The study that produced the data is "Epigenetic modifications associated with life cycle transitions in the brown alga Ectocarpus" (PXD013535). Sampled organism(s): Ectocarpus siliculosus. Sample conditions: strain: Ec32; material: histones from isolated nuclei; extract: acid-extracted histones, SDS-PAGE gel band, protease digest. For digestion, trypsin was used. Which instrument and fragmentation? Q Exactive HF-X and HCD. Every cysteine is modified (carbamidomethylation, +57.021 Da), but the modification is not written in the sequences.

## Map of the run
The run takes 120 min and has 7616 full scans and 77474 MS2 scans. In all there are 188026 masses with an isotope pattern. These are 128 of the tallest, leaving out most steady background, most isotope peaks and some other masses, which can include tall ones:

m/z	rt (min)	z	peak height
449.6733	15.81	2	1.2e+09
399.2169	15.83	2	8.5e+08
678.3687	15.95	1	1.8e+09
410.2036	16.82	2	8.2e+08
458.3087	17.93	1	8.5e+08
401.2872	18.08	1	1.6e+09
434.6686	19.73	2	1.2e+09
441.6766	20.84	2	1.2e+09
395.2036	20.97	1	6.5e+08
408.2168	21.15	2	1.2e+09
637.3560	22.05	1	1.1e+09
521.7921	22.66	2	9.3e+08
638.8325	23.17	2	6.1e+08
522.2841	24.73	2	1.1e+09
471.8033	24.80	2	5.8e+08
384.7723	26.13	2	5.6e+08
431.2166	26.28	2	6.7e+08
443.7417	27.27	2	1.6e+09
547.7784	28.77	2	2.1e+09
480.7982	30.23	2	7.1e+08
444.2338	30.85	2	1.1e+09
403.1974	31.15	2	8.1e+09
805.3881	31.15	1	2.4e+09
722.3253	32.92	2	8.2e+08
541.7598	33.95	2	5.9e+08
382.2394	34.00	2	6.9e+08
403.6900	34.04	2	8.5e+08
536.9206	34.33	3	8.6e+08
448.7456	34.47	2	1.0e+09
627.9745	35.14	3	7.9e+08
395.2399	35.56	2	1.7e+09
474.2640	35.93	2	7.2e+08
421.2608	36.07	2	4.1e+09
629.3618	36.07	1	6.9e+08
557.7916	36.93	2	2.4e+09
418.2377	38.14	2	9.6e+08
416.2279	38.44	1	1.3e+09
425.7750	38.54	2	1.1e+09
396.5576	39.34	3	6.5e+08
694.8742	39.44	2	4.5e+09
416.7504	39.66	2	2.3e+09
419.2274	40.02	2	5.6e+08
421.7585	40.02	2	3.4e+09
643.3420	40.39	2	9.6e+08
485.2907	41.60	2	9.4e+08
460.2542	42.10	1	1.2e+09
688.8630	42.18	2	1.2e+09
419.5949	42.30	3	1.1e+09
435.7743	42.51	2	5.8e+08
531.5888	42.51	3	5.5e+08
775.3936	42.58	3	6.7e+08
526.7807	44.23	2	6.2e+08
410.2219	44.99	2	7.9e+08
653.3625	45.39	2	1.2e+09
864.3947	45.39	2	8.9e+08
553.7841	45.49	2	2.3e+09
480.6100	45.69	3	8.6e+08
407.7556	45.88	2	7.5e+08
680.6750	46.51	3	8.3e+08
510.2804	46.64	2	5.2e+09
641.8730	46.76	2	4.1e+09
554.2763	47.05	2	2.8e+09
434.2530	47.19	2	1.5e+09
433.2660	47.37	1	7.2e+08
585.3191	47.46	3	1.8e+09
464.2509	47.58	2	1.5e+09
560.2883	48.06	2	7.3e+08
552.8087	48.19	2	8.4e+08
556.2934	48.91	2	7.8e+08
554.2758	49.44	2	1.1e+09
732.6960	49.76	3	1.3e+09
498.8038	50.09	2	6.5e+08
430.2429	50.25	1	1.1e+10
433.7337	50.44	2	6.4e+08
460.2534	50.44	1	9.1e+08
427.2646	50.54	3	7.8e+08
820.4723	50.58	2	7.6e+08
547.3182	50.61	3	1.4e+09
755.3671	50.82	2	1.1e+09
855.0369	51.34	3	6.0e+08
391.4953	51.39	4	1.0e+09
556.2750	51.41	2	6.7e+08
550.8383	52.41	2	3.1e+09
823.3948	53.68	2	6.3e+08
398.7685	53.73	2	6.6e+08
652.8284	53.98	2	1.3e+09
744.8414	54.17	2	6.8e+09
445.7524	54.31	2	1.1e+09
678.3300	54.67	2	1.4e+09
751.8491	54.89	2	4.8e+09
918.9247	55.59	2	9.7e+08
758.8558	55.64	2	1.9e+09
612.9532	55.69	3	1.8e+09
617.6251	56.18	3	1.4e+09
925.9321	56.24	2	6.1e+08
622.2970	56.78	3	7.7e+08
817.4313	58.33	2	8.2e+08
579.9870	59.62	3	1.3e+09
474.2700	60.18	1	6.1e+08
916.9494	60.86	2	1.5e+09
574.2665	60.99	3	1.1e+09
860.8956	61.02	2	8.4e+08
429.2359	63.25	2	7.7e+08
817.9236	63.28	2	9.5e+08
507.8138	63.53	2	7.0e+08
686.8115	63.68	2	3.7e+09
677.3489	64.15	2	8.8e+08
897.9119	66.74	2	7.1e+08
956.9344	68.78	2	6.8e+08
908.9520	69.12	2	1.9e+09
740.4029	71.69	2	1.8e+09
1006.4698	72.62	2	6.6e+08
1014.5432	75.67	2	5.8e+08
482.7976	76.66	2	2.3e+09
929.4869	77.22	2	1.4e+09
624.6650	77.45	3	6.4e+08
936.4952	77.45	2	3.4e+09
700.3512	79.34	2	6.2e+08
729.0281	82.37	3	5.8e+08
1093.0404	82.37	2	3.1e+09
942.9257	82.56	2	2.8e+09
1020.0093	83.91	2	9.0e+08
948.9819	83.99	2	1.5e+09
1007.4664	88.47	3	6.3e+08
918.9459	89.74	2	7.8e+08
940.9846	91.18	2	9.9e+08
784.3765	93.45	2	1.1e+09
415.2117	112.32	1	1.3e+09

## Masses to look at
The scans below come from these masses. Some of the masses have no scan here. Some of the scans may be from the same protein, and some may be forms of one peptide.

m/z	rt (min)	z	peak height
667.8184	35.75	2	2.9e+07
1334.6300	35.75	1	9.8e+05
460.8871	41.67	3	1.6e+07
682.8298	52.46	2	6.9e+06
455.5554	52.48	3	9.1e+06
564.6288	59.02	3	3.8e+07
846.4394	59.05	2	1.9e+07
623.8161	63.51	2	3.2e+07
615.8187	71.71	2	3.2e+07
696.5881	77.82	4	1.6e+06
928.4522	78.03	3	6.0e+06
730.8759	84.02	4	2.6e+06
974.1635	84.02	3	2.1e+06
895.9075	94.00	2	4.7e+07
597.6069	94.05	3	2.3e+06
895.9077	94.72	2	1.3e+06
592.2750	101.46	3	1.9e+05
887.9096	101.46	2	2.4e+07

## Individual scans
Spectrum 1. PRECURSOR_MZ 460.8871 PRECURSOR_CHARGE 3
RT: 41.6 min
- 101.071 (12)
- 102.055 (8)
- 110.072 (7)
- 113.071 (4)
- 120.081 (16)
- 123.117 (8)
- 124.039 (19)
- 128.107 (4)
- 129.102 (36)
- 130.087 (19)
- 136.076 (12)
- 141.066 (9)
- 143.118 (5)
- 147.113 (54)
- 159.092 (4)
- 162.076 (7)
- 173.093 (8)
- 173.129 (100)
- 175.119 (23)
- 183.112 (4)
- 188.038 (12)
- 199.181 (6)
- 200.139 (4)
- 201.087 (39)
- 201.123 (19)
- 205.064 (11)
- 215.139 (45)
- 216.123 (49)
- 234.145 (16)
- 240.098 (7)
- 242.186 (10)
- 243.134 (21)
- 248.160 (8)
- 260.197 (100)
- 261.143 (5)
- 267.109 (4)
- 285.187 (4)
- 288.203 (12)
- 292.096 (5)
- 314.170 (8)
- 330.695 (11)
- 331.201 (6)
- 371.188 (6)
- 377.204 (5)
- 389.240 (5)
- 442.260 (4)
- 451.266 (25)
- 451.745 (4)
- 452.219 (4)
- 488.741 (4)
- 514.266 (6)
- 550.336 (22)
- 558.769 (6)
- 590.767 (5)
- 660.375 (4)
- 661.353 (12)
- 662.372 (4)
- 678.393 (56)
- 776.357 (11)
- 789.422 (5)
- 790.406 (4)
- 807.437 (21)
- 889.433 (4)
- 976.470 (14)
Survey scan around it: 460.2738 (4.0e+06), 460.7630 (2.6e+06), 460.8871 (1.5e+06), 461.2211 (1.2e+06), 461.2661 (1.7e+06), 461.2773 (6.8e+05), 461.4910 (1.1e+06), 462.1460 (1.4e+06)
Rank 1: SLGM[+15.9949]SLDFHETK
Chance of being right: 99%
Not ruled out: none found
Source protein: Small heat shock protein heat shock protein 20 (HSP20, D7FUU6)
Interpreted peaks:
  173.129 a2
  147.113 y1
  129.102 y1-H2O
  201.123 b2
  130.087 y1-NH3
  120.081 immonium F
  976.470 y8
  776.357 y6
  248.160 y2
  102.055 immonium E
  110.072 immonium H
  514.266 y4
  558.769 y10-CH4SO 2+
  292.096 internal GM[+15.9949]S
  377.204 y3
  590.767 y10 2+
  488.741 y8 2+
  889.433 y7
  183.112 b2-H2O

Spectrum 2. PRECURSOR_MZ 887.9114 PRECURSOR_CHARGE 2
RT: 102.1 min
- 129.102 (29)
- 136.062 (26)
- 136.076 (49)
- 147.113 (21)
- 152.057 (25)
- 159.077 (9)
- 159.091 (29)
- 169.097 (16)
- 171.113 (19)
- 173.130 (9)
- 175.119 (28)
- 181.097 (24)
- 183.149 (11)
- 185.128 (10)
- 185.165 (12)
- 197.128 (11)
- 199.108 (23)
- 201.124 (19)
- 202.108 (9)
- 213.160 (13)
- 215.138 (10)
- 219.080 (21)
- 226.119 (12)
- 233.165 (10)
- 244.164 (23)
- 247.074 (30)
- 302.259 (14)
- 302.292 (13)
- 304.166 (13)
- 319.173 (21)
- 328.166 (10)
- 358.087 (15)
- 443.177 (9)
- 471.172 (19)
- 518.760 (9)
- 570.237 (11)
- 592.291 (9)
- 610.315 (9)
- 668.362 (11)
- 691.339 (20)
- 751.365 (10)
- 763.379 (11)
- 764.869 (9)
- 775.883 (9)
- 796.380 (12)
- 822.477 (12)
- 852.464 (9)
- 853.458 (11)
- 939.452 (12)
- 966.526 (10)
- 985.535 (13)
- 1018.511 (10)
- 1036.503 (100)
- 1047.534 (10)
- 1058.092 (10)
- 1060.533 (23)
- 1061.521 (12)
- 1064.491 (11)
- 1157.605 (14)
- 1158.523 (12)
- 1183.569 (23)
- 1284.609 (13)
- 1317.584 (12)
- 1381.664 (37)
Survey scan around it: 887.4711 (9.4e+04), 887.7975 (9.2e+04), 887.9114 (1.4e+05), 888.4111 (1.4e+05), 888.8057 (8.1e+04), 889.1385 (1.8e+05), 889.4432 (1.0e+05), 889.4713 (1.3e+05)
Rank 1: DMFPTFPTSLFGDGSR
Chance of being right: 99%
Not ruled out: none found
Source protein: Small heat shock protein heat shock protein 20 (HSP20, D7FUU6)
Interpreted peaks:
  1036.503 y10
  1381.664 y13
  247.074 b2
  175.119 y1
  1183.569 y11
  219.080 a2
  319.173 y3
  691.339 y13 2+
  1284.609 b11
  939.452 y9
  751.365 y7
  518.760 y10 2+
  592.291 y11 2+
  764.869 y14 2+

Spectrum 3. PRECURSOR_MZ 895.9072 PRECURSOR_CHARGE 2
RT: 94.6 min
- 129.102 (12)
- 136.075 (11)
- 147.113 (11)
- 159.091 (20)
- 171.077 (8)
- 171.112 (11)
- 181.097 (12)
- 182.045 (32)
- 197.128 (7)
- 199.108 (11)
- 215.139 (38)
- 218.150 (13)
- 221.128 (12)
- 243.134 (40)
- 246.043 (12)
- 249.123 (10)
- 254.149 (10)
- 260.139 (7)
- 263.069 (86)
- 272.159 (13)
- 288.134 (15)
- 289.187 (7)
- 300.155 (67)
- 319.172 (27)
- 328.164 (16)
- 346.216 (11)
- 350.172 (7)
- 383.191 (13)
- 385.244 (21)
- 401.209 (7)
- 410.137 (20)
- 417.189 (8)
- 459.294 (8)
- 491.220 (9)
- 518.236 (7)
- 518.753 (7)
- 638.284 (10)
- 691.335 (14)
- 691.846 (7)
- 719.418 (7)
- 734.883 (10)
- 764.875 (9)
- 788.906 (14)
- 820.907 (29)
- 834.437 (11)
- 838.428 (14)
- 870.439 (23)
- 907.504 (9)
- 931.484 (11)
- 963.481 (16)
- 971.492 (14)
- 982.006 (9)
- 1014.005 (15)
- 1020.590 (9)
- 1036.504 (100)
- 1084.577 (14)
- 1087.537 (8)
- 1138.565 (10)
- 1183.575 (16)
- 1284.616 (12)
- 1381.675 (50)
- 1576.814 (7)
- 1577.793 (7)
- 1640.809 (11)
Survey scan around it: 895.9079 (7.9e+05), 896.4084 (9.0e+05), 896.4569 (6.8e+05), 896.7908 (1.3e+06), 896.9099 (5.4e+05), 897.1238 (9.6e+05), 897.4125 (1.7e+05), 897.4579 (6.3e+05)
Against scan 2, this peptide measures about 15.99 Da heavier. Recurring here: scan 2's y3, y10, y10 2+, y11, y13, y13 2+ and y14 2+. Shifted by that mass: that scan's b2 to 263.069.
Rank 1: DM[+15.9949]FPTFPTSLFGDGSR
Chance of being right: 99%
Not ruled out: none found
Source protein: Small heat shock protein heat shock protein 20 (HSP20, D7FUU6)
Interpreted peaks:
  1036.504 y10
  263.069 b2
  1381.675 y13
  319.172 y3
  410.137 b3
  1183.575 y11
  691.335 y13 2+
  1284.616 y12
  638.284 y6
  764.875 y14 2+
  491.220 y5
  518.753 y10 2+
Another precursor seems to contribute: LEGLTFTWVGDGNNVLHDLM[+15.9949]LGAAK [z=3] - y1 147.113, y2 218.150, b2 243.134, y3 289.187, b3 300.155, y5 459.294, y8 834.437, y9 971.492, y10 1084.577, y16 1640.809

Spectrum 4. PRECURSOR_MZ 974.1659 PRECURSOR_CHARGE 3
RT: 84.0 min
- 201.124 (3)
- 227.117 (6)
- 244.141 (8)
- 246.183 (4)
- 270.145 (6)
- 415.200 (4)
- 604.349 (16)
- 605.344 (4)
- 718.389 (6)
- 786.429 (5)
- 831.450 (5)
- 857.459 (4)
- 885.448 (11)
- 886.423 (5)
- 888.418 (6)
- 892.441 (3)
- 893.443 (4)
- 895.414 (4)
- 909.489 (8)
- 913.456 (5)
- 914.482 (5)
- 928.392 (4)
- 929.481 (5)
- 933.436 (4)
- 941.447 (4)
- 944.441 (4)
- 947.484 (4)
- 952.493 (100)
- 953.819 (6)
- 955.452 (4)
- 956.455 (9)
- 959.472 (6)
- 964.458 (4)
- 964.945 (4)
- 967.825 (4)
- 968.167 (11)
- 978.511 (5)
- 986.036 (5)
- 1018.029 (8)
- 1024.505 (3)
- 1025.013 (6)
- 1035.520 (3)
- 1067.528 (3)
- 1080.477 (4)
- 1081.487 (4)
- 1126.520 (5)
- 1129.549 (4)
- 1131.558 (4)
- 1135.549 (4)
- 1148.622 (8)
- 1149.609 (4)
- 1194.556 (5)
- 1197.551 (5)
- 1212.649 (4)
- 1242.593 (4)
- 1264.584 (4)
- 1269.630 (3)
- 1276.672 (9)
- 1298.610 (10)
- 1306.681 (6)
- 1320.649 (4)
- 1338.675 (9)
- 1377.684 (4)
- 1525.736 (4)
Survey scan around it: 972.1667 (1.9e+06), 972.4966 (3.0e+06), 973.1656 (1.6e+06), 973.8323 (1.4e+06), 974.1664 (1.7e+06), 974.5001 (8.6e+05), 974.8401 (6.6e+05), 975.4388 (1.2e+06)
Rank 1: SRPTTINDVFGSIEREM[+15.9949]LAPWGLASR selected as M+1
Chance of being right: 60%
Not ruled out: none of these (confidence 40%)
Source protein: Small heat shock protein heat shock protein 20 (HSP20, D7FUU6), if the peptide is right
Interpreted peaks:
  952.493 precursor-CH4SO 3+
  968.167 precursor-NH3 3+
  885.448 b8
  1338.675 y24 2+
  1018.029 y18 2+
  244.141 b2
  227.117 b2-NH3
  1306.681 y24-CH4SO 2+
  959.472 y17-H2O 2+
  786.429 y7
  857.459 y8
  1131.558 b10
  967.825 precursor-H2O 3+
  893.443 b16-NH3 2+
  1320.649 b24-H2O 2+
  1067.528 b19 2+

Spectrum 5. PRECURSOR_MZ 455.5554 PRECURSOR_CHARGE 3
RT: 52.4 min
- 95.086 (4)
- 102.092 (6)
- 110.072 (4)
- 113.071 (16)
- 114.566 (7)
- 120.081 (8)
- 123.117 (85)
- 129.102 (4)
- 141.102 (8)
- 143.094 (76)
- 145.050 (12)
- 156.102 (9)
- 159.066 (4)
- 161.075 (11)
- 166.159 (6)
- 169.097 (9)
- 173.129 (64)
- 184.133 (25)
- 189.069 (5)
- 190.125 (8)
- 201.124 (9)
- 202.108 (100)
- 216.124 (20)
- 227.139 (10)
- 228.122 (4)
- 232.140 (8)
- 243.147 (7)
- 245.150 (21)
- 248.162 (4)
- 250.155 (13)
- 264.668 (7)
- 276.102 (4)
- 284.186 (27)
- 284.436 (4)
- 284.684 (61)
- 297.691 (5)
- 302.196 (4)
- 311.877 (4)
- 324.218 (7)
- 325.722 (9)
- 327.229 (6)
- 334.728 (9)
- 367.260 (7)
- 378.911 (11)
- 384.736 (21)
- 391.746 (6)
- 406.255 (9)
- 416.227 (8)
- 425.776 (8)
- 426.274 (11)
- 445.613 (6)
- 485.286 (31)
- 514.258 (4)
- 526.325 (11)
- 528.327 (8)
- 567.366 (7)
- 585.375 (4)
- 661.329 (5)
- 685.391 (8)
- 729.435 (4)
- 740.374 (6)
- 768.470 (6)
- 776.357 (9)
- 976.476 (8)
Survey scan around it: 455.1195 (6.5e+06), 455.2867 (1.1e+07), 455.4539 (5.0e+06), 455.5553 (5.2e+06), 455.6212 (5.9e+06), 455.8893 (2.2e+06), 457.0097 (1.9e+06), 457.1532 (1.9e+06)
Compared with scan 1, this peptide measures about 16.00 Da lighter. The peaks in common include scan 1's b2, y2, y4, y6 and y8.
Rank 1: SLGMSLDFHETK
Chance of being right: 90%
Not ruled out: none found
Source protein: Small heat shock protein heat shock protein 20 (HSP20, D7FUU6)
Interpreted peaks:
  173.129 a2
  776.357 y6
  201.124 b2
  976.476 y8
  120.081 immonium F
  661.329 y5
  129.102 y1-H2O
  248.162 y2
  110.072 immonium H
  514.258 y4

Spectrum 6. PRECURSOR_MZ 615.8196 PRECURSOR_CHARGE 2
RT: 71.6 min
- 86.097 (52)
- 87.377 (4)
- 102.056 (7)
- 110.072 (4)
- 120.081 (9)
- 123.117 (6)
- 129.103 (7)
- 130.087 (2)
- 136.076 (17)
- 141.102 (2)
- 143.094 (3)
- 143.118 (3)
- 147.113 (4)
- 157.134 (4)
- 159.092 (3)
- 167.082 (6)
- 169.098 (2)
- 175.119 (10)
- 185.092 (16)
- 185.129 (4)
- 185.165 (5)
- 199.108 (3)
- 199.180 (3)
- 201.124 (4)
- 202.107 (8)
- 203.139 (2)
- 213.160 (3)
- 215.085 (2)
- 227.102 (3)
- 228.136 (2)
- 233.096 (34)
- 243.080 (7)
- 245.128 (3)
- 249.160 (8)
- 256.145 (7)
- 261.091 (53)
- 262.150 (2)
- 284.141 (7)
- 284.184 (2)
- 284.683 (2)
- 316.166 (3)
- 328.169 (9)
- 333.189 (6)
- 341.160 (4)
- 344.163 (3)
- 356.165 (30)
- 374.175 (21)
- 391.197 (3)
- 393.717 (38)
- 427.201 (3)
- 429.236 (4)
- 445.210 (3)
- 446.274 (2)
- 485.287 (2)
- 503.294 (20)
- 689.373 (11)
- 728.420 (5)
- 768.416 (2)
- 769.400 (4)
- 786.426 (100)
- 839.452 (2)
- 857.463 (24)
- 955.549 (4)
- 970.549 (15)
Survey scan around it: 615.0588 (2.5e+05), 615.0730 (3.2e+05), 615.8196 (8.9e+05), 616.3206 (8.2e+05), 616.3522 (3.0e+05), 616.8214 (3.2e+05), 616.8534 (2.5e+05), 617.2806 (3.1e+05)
Rank 1: EMLAPWGLASR
Chance of being right: 99%
Not ruled out: none found
Source protein: Small heat shock protein heat shock protein 20 (HSP20, D7FUU6)
Interpreted peaks:
  786.426 y7
  261.091 b2
  86.097 immonium L/I
  393.717 y7 2+
  233.096 a2
  356.165 b3-H2O
  857.463 y8
  374.175 b3
  503.294 y5
  970.549 y9
  689.373 y6
  175.119 y1
  256.145 internal PW-CO
  102.056 a1
  243.080 b2-H2O
  284.141 internal PW
  333.189 y3
  185.129 internal LA
  769.400 y7-NH3
  429.236 y8 2+
  341.160 internal PWG
  157.134 internal LA-CO
  159.092 immonium W
  427.201 b4-H2O
  445.210 b4
  446.274 y4
  262.150 y2
  169.098 internal AP
  141.102 internal AP-CO
  768.416 y7-H2O
  839.452 y8-H2O
  485.287 y5-H2O

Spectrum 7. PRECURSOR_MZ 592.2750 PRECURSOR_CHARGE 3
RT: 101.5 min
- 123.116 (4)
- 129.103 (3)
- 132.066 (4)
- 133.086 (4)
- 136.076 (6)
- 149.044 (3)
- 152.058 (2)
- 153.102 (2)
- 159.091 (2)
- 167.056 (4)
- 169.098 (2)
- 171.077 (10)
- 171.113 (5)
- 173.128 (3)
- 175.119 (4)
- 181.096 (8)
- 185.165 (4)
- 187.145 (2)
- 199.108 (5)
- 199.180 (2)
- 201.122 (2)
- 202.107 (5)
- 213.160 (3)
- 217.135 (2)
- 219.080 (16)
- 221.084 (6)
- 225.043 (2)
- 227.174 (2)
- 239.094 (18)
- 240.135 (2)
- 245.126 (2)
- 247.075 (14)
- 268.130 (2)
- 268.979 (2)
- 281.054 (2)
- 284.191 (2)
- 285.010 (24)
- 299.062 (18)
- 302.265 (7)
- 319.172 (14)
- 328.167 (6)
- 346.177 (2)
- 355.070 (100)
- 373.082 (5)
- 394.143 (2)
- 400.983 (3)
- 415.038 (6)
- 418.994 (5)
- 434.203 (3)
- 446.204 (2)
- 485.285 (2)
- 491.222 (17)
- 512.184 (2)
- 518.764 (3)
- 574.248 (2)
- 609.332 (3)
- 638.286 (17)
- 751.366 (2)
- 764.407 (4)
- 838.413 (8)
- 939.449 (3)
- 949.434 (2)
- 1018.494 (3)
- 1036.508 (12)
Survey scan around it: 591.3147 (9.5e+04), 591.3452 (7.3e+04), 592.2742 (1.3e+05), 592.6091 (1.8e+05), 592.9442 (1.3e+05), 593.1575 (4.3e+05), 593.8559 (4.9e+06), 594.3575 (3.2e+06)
The same neutral mass as scan 2, at another charge. Recurring here: scan 2's b2, y1, y3, y7, y9, y10 and y10 2+.
Rank 1: DMFPTFPTSLFGDGSR
Chance of being right: 99%
Not ruled out: none found
Source protein: Small heat shock protein heat shock protein 20 (HSP20, D7FUU6)
Interpreted peaks:
  491.222 y5
  638.286 y6
  219.080 a2
  247.075 b2
  319.172 y3
  1036.508 y10
  838.413 y8
  328.167 internal FPT-H2O
  175.119 y1
  1018.494 y10-H2O
  518.764 y10 2+
  434.203 y4
  939.449 y9
  346.177 internal FPT
  751.366 y7
  394.143 b3
  245.126 y2-NH3

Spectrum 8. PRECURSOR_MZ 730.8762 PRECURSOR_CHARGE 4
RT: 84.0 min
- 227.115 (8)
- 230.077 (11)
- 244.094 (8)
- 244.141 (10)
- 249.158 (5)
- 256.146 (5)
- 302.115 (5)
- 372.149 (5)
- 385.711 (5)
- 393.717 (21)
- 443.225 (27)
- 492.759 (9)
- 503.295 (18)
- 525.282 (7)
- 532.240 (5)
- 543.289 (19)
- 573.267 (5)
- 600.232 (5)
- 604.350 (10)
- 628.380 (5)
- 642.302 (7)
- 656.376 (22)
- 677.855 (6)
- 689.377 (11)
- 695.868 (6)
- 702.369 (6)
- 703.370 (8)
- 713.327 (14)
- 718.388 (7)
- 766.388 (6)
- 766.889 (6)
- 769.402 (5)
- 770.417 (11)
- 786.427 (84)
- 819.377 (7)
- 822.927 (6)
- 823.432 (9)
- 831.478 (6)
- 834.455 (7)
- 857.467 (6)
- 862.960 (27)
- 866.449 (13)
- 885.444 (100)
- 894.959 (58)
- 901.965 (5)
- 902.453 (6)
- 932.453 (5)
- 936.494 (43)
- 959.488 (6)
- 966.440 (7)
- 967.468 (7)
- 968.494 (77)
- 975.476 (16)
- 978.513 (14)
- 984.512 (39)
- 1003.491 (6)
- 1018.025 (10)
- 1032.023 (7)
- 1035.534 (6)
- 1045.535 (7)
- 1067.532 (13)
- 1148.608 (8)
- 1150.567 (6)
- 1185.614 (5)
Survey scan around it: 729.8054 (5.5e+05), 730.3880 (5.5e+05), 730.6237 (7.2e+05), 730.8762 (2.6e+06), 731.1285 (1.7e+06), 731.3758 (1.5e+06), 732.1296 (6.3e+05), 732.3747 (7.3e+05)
Rank 1: SRPTTINDVFGSIEREM[+15.9949]LAPWGLASR selected as M+1
Chance of being right: 99%
Not ruled out: none found
Source protein: Small heat shock protein heat shock protein 20 (HSP20, D7FUU6)
Interpreted peaks:
  885.444 b8
  786.427 y7
  968.494 y17 2+
  894.959 y16 2+
  936.494 y17-CH4SO 2+
  984.512 b9
  443.225 b8 2+
  862.960 y16-CH4SO 2+
  656.376 b6
  393.717 y7 2+
  543.289 b5
  503.295 y5
  975.476 b17 2+
  1067.532 b19 2+
  866.449 y15 2+
  689.377 y6
  230.077 internal ND
  770.417 b7
  1018.025 y18 2+
  244.141 b2
  492.759 b9 2+
  823.432 y14 2+ 13C
  227.115 b2-NH3
  525.282 b5-H2O
  1032.023 b18 2+
  822.927 y14 2+
  766.889 y13 2+ 13C
  959.488 y17-H2O 2+
  857.467 y8
  766.388 y13 2+
  628.380 a6
  901.965 b16 2+
  385.711 b7 2+
  769.402 y7-NH3

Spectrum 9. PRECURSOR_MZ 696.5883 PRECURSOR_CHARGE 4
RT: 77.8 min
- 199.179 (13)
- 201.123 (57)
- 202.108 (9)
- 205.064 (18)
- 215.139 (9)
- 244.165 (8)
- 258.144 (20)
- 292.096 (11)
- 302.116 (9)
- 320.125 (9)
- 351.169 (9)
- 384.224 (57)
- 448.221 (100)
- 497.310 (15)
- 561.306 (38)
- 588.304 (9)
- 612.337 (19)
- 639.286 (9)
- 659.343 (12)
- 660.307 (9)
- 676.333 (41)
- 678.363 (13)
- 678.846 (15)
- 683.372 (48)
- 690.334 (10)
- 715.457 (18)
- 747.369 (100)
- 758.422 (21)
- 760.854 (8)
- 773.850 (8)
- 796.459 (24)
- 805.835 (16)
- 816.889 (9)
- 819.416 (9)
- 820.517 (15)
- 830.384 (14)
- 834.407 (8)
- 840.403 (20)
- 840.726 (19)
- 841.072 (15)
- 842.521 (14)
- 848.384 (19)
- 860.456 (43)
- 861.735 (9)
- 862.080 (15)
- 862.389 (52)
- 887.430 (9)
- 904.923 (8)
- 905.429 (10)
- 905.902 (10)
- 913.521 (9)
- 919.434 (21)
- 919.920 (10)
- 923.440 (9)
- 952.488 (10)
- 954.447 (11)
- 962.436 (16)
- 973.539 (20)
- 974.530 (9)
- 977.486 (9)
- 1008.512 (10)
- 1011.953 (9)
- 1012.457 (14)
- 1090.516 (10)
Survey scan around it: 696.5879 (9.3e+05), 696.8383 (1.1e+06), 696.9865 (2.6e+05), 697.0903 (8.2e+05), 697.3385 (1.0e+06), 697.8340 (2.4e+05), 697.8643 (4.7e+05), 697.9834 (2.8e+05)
Rank 1: SLGM[+15.9949]SLDFHETKDGFELIADLPGM[+15.9949]K
Chance of being right: 90%
Not ruled out: none found
Source protein: Small heat shock protein heat shock protein 20 (HSP20, D7FUU6)
Interpreted peaks:
  448.221 y4
  747.369 y7
  201.123 b2
  384.224 y4-CH4SO
  683.372 y7-CH4SO
  860.456 y8
  676.333 y6
  561.306 y5
  796.459 y8-CH4SO
  258.144 b3
  973.539 y9
  612.337 y6-CH4SO
  962.436 b17 2+
  497.310 y5-CH4SO
  292.096 internal GM[+15.9949]S
  905.902 b16 2+
  861.735 y23 3+
  351.169 y3
  302.116 internal PGM[+15.9949]
  320.125 internal DGF

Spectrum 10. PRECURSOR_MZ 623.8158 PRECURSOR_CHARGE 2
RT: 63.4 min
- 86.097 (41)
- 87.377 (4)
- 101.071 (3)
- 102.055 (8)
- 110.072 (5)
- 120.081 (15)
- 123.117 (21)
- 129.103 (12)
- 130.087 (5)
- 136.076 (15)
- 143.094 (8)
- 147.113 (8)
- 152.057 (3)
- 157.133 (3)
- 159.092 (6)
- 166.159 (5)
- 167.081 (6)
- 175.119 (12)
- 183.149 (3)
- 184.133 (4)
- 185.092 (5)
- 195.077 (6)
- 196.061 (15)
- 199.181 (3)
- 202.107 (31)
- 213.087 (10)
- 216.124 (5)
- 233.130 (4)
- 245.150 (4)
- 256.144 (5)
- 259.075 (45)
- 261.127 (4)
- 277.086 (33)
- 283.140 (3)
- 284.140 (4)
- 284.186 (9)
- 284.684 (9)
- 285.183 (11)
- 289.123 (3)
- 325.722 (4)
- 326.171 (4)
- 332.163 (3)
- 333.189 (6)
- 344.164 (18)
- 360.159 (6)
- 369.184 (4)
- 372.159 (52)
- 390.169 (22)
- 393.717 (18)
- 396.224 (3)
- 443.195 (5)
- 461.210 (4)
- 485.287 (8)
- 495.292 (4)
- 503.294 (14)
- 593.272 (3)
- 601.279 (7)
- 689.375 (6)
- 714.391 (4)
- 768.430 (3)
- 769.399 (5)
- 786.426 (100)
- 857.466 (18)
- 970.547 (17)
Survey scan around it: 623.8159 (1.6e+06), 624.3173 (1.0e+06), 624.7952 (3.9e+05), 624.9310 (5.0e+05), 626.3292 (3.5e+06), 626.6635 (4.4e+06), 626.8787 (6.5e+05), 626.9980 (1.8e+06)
Against scan 6, the neutral mass is about 15.99 Da heavier. Shared peaks include that scan's y1, y3, y5, y6, y7, y7 2+, y8 and y9. Shifted by that mass: scan 6's b2 to 277.086, b3 to 390.169, b4 to 461.210.
Rank 1: EM[+15.9949]LAPWGLASR
Chance of being right: 99%
Not ruled out: none found
Source protein: Small heat shock protein heat shock protein 20 (HSP20, D7FUU6)
Interpreted peaks:
  786.426 y7
  372.159 b3-H2O
  259.075 b2-H2O
  86.097 immonium L/I
  277.086 b2
  390.169 b3
  393.717 y7 2+
  857.466 y8
  970.547 y9
  503.294 y5
  175.119 y1
  213.087 b2-CH4SO
  102.055 a1
  485.287 y5-H2O
  689.375 y6
  333.189 y3
  159.092 immonium W
  256.144 internal PW-CO
  443.195 b4-H2O
  769.399 y7-NH3
  261.127 internal M[+15.9949]L
  461.210 b4
  284.140 internal PW
  326.171 b3-CH4SO
  332.163 internal M[+15.9949]LA

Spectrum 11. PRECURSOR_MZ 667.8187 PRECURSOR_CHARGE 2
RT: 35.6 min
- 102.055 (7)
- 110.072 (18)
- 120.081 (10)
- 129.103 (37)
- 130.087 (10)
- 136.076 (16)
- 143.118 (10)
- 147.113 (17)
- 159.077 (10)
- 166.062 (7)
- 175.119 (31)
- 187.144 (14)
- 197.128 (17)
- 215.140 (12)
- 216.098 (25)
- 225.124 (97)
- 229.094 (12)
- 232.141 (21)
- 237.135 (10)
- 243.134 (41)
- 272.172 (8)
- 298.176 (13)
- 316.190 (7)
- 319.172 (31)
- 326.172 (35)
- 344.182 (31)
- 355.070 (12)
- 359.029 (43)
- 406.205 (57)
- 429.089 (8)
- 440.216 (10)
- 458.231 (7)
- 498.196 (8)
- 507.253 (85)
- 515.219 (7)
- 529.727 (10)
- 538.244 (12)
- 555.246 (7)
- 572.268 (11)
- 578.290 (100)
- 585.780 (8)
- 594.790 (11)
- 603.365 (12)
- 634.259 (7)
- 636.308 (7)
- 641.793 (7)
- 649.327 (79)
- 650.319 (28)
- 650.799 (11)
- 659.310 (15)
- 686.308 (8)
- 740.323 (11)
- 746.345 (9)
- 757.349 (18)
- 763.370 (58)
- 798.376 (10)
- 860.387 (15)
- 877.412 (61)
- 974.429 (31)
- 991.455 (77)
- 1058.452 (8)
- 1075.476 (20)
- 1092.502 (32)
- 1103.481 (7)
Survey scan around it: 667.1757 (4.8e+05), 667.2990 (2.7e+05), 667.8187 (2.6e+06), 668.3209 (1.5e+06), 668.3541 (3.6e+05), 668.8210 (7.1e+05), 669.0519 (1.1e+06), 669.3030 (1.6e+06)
Rank 1: [+42.0106]-SLTNNNAATSSGR
Chance of being right: 99%
Not ruled out: none found
Source protein: Small heat shock protein heat shock protein 20 (HSP20, D7FUU6)
Interpreted peaks:
  578.290 y6
  225.124 b2-H2O
  507.253 y5
  649.327 y7
  991.455 y10
  877.412 y9
  763.370 y8
  406.205 y4
  243.134 b2
  326.172 b3-H2O
  1092.502 y11
  175.119 y1
  974.429 y10-NH3
  344.182 b3
  319.172 y3
  216.098 internal TN
  232.141 y2
  1075.476 y11-NH3
  757.349 b7
  659.310 precursor-NH3 2+
  860.387 y9-NH3
  229.094 internal NN
  215.140 a2
  538.244 y11-NH3 2+
  594.790 y12-NH3 2+
  572.268 b5
  740.323 b7-NH3
  440.216 b4-H2O
  746.345 y8-NH3
  686.308 b6
  316.190 a3
  555.246 b5-NH3
  102.055 a1

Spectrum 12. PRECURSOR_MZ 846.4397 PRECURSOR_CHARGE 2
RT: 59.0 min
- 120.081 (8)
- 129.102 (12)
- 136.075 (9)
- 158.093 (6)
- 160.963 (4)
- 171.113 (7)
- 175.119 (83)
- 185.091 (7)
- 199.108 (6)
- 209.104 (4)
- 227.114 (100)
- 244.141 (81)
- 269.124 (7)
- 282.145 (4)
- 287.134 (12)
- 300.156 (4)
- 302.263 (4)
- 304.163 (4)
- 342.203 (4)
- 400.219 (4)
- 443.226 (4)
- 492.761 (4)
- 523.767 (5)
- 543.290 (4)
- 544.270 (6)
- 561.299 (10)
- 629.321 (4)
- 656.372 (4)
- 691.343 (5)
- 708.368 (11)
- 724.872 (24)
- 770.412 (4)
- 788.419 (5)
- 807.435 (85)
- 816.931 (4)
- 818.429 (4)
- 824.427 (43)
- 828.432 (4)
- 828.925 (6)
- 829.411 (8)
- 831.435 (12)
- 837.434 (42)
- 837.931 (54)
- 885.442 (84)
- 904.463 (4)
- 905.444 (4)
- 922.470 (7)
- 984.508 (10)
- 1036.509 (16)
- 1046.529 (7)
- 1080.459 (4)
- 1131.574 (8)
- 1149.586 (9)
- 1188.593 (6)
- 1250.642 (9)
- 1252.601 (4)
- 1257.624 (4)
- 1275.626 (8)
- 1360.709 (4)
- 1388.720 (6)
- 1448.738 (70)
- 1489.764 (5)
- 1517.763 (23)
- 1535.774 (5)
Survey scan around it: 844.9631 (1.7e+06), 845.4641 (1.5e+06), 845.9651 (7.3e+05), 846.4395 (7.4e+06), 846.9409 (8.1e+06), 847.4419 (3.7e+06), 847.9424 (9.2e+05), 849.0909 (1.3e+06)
Rank 1: SRPTTINDVFGSIER
Chance of being right: 99%
Not ruled out: none found
Source protein: Small heat shock protein heat shock protein 20 (HSP20, D7FUU6)
Interpreted peaks:
  227.114 b2-NH3
  807.435 y7
  885.442 b8
  175.119 y1
  244.141 b2
  1448.738 y13
  837.931 precursor-NH3 2+
  837.434 precursor-H2O 2+
  724.872 y13 2+
  1517.763 b14
  1036.509 y9
  287.134 y2-NH3
  708.368 y6
  561.299 y5
  984.508 b9
  1149.586 y10
  1250.642 y11
  120.081 immonium F
  1275.626 b12
  1131.574 b10
  171.113 internal PT-CO
  922.470 y8
  544.270 y5-NH3
  1388.720 b13
  199.108 internal PT
  158.093 y1-NH3
  1188.593 b11
  691.343 y6-NH3
  1489.764 a14
  304.163 y2
  282.145 internal PTT-H2O
  400.219 y3-NH3
  770.412 b7
  1257.624 b12-H2O
  656.372 b6
  629.321 b12-H2O 2+
  300.156 internal PTT
  492.761 b9 2+
  543.290 b5
  904.463 y8-H2O
  443.226 b8 2+
  905.444 y8-NH3

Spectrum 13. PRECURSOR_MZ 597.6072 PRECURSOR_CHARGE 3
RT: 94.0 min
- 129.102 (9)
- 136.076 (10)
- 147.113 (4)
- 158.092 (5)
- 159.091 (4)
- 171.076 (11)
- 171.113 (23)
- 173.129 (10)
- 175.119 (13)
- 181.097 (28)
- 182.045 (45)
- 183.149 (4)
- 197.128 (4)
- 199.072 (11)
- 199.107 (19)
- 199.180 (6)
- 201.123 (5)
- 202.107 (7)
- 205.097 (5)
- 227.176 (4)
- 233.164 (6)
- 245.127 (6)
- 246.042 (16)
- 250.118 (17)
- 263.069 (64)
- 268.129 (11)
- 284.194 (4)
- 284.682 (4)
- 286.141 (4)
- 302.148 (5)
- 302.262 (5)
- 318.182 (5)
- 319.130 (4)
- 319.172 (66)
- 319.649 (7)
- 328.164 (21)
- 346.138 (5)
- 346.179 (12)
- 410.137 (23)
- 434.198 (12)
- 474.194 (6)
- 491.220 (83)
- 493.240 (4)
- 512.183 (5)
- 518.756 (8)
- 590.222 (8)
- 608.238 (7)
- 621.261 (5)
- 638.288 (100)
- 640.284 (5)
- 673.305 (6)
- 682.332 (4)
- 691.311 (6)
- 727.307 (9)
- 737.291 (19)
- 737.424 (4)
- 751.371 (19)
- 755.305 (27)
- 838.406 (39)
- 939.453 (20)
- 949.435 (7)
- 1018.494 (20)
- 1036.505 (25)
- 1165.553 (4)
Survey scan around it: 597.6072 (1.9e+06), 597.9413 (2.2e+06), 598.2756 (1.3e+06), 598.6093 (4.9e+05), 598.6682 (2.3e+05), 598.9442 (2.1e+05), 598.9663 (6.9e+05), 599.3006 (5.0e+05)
The same neutral mass as scan 3, at another charge. Shared peaks include scan 3's b2, b3, y3, y5, y6, y10 and y10 2+.
Rank 1: DM[+15.9949]FPTFPTSLFGDGSR
Chance of being right: 99%
Not ruled out: none found
Source protein: Small heat shock protein heat shock protein 20 (HSP20, D7FUU6)
Interpreted peaks:
  638.288 y6
  491.220 y5
  319.172 y3
  263.069 b2
  838.406 y8
  181.097 internal PT-H2O
  755.305 b6
  1036.505 y10
  410.137 b3
  171.113 internal PT-CO
  328.164 internal FPT-H2O
  1018.494 y10-H2O
  939.453 y9
  751.371 y7
  737.291 b6-H2O
  199.107 internal PT
  175.119 y1
  346.179 internal FPT
  434.198 y4
  268.129 internal PTS-H2O
  199.072 b2-CH4SO
  173.129 internal SL-CO
  727.307 a6
  590.222 b5-H2O
  518.756 y10 2+
  608.238 b5
  319.649 y6 2+
  691.311 b6-CH4SO
  245.127 y2-NH3
  474.194 y5-NH3
  346.138 b3-CH4SO
  201.123 internal SL
  302.148 y3-NH3
  205.097 internal FG
  158.092 y1-NH3
  318.182 internal LFG
  621.261 y6-NH3
  682.332 y13-H2O 2+
  286.141 internal PTS
  1165.553 y11-H2O

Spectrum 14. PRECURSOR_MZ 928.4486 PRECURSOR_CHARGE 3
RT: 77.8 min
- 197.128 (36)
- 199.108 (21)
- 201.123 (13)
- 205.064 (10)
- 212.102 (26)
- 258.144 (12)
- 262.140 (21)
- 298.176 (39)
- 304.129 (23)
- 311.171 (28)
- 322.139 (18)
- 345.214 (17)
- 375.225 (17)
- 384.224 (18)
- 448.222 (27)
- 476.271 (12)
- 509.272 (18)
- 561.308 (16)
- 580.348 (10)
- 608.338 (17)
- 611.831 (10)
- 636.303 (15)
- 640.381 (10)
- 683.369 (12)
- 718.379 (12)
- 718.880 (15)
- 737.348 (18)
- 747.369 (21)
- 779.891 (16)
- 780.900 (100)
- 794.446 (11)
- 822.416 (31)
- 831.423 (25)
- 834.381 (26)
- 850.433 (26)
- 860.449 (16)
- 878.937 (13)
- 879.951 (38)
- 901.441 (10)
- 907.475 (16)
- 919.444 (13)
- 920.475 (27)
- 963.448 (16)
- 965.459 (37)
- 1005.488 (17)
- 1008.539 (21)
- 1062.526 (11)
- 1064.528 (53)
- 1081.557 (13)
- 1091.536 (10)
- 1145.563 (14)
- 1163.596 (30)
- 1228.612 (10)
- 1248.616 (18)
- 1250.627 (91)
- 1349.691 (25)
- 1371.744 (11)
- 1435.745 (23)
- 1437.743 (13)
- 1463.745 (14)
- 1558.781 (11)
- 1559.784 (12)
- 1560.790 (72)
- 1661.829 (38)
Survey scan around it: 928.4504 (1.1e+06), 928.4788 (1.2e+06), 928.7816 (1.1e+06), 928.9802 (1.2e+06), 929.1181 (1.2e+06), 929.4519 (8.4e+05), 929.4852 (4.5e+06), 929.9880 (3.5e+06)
Same neutral mass as scan 9, in a different charge state and at about the same time. Shared peaks include that scan's b2, b3, y4, y5, y7 and y8.
Rank 1: SLGM[+15.9949]SLDFHETKDGFELIADLPGM[+15.9949]K
Chance of being right: 90%
Not ruled out: none found
Source protein: Small heat shock protein heat shock protein 20 (HSP20, D7FUU6)
Interpreted peaks:
  448.222 y4
  747.369 y7
  384.224 y4-CH4SO
  561.308 y5
  860.449 y8
  201.123 b2
  258.144 b3
  683.369 y7-CH4SO

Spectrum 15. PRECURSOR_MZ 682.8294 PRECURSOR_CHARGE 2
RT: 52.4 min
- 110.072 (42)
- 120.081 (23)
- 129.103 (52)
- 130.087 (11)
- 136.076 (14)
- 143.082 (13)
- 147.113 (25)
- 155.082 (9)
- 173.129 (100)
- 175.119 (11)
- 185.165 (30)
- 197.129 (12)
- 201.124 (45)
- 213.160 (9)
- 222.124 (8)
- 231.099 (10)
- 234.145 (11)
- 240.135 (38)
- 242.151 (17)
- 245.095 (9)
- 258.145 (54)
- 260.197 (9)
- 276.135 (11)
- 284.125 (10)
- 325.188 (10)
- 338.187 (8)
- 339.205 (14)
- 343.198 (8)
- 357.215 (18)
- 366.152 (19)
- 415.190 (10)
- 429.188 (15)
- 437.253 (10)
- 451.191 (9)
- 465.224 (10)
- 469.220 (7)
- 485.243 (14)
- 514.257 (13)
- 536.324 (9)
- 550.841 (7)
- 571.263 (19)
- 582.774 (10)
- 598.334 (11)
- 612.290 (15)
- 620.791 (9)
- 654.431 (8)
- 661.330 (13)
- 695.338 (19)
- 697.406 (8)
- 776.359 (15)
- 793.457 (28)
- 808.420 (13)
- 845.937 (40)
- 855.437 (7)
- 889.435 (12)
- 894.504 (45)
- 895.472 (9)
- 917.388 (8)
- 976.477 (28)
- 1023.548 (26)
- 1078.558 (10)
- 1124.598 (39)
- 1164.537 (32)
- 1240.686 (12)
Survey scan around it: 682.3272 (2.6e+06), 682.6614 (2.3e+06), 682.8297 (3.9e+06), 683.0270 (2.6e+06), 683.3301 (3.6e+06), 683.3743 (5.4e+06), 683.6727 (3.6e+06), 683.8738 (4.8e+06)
Same neutral mass as scan 5, at another charge and at about the same time. Shared peaks include that scan's b2, y4, y5, y6 and y8.
Rank 1: SLGMSLDFHETK
Chance of being right: 99%
Not ruled out: none found
Source protein: Small heat shock protein heat shock protein 20 (HSP20, D7FUU6)
Interpreted peaks:
  173.129 a2
  258.145 b3
  129.103 y1-H2O
  201.124 b2
  110.072 immonium H
  240.135 b3-H2O
  1164.537 y10
  976.477 y8
  147.113 y1
  120.081 immonium F
  776.359 y6
  661.330 y5
  514.257 y4
  889.435 y7
  130.087 y1-NH3
  582.774 y10 2+
Another precursor seems to contribute: AAVTETGSLVVYR [z=2] - b2 143.082, y1 175.119, b3 242.151, b4 343.198, y3 437.253, y4 536.324, y7 793.457, y8 894.504, y9 1023.548, y10 1124.598

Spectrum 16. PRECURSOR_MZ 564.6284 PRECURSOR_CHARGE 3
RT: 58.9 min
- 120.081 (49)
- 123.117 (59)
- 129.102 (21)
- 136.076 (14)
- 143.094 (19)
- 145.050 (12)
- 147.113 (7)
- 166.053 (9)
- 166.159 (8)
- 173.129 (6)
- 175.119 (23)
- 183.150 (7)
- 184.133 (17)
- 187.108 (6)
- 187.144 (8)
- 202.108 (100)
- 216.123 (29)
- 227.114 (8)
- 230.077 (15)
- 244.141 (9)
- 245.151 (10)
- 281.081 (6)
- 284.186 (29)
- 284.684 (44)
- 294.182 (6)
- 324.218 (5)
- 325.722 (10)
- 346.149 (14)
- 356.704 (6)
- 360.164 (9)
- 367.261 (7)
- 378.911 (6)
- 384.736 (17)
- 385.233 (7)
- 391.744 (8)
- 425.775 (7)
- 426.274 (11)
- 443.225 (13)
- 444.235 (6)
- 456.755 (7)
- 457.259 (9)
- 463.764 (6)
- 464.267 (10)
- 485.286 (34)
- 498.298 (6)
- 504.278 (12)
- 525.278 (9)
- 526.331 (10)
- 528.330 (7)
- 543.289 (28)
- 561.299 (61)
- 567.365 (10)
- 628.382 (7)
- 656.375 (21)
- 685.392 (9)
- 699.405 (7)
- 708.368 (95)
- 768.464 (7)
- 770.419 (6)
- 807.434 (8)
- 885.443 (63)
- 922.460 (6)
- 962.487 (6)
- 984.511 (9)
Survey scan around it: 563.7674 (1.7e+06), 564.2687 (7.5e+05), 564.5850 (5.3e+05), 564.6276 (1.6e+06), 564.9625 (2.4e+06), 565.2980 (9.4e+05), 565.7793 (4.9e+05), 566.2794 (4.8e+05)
The same neutral mass as scan 12, in a different charge state and at about the same time. Recurring here: that scan's b8, b8 2+, b9, y1, y5, y6, y7 and y8.
Rank 1: SRPTTINDVFGSIER
Chance of being right: 99%
Not ruled out: none found
Source protein: Small heat shock protein heat shock protein 20 (HSP20, D7FUU6)
Interpreted peaks:
  708.368 y6
  885.443 b8
  561.299 y5
  120.081 immonium F
  543.289 b5
  175.119 y1
  656.375 b6
  443.225 b8 2+
  504.278 y4
  984.511 b9
  244.141 b2
  525.278 b5-H2O
  807.434 y7
  227.114 b2-NH3
  628.382 a6
  770.419 b7
  922.460 y8

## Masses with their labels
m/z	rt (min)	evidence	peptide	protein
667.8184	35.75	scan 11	[+42.0106]-SLTNNNAATSSGR	HSP20
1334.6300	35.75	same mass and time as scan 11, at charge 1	[+42.0106]-SLTNNNAATSSGR	HSP20
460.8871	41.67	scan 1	SLGM[+15.9949]SLDFHETK	HSP20
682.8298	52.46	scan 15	SLGMSLDFHETK	HSP20
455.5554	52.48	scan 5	SLGMSLDFHETK	HSP20
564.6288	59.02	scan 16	SRPTTINDVFGSIER	HSP20
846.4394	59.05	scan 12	SRPTTINDVFGSIER	HSP20
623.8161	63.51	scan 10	EM[+15.9949]LAPWGLASR	HSP20
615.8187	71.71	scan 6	EMLAPWGLASR	HSP20
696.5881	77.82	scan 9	SLGM[+15.9949]SLDFHETKDGFELIADLPGM[+15.9949]K	HSP20
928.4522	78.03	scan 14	SLGM[+15.9949]SLDFHETKDGFELIADLPGM[+15.9949]K	HSP20
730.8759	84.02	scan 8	SRPTTINDVFGSIEREM[+15.9949]LAPWGLASR selected as M+1	HSP20
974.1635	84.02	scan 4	SRPTTINDVFGSIEREM[+15.9949]LAPWGLASR selected as M+1 (uncertain)	HSP20, if the peptide is right
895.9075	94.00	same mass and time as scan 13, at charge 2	DM[+15.9949]FPTFPTSLFGDGSR	HSP20
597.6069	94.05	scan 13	DM[+15.9949]FPTFPTSLFGDGSR	HSP20
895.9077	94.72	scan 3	DM[+15.9949]FPTFPTSLFGDGSR	HSP20
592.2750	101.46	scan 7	DMFPTFPTSLFGDGSR	HSP20
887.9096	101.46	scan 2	DMFPTFPTSLFGDGSR	HSP20

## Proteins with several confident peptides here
- Scans 1, 2, 3, 5, 6, 7, 8, 9, 10, 11, 12, 13, 14, 15 and 16: 7 peptides of Small heat shock protein heat shock protein 20 (HSP20, D7FUU6). These scans cover residues 2-40 and 46-86 of its 207 residues. Scan 4 may belong here too.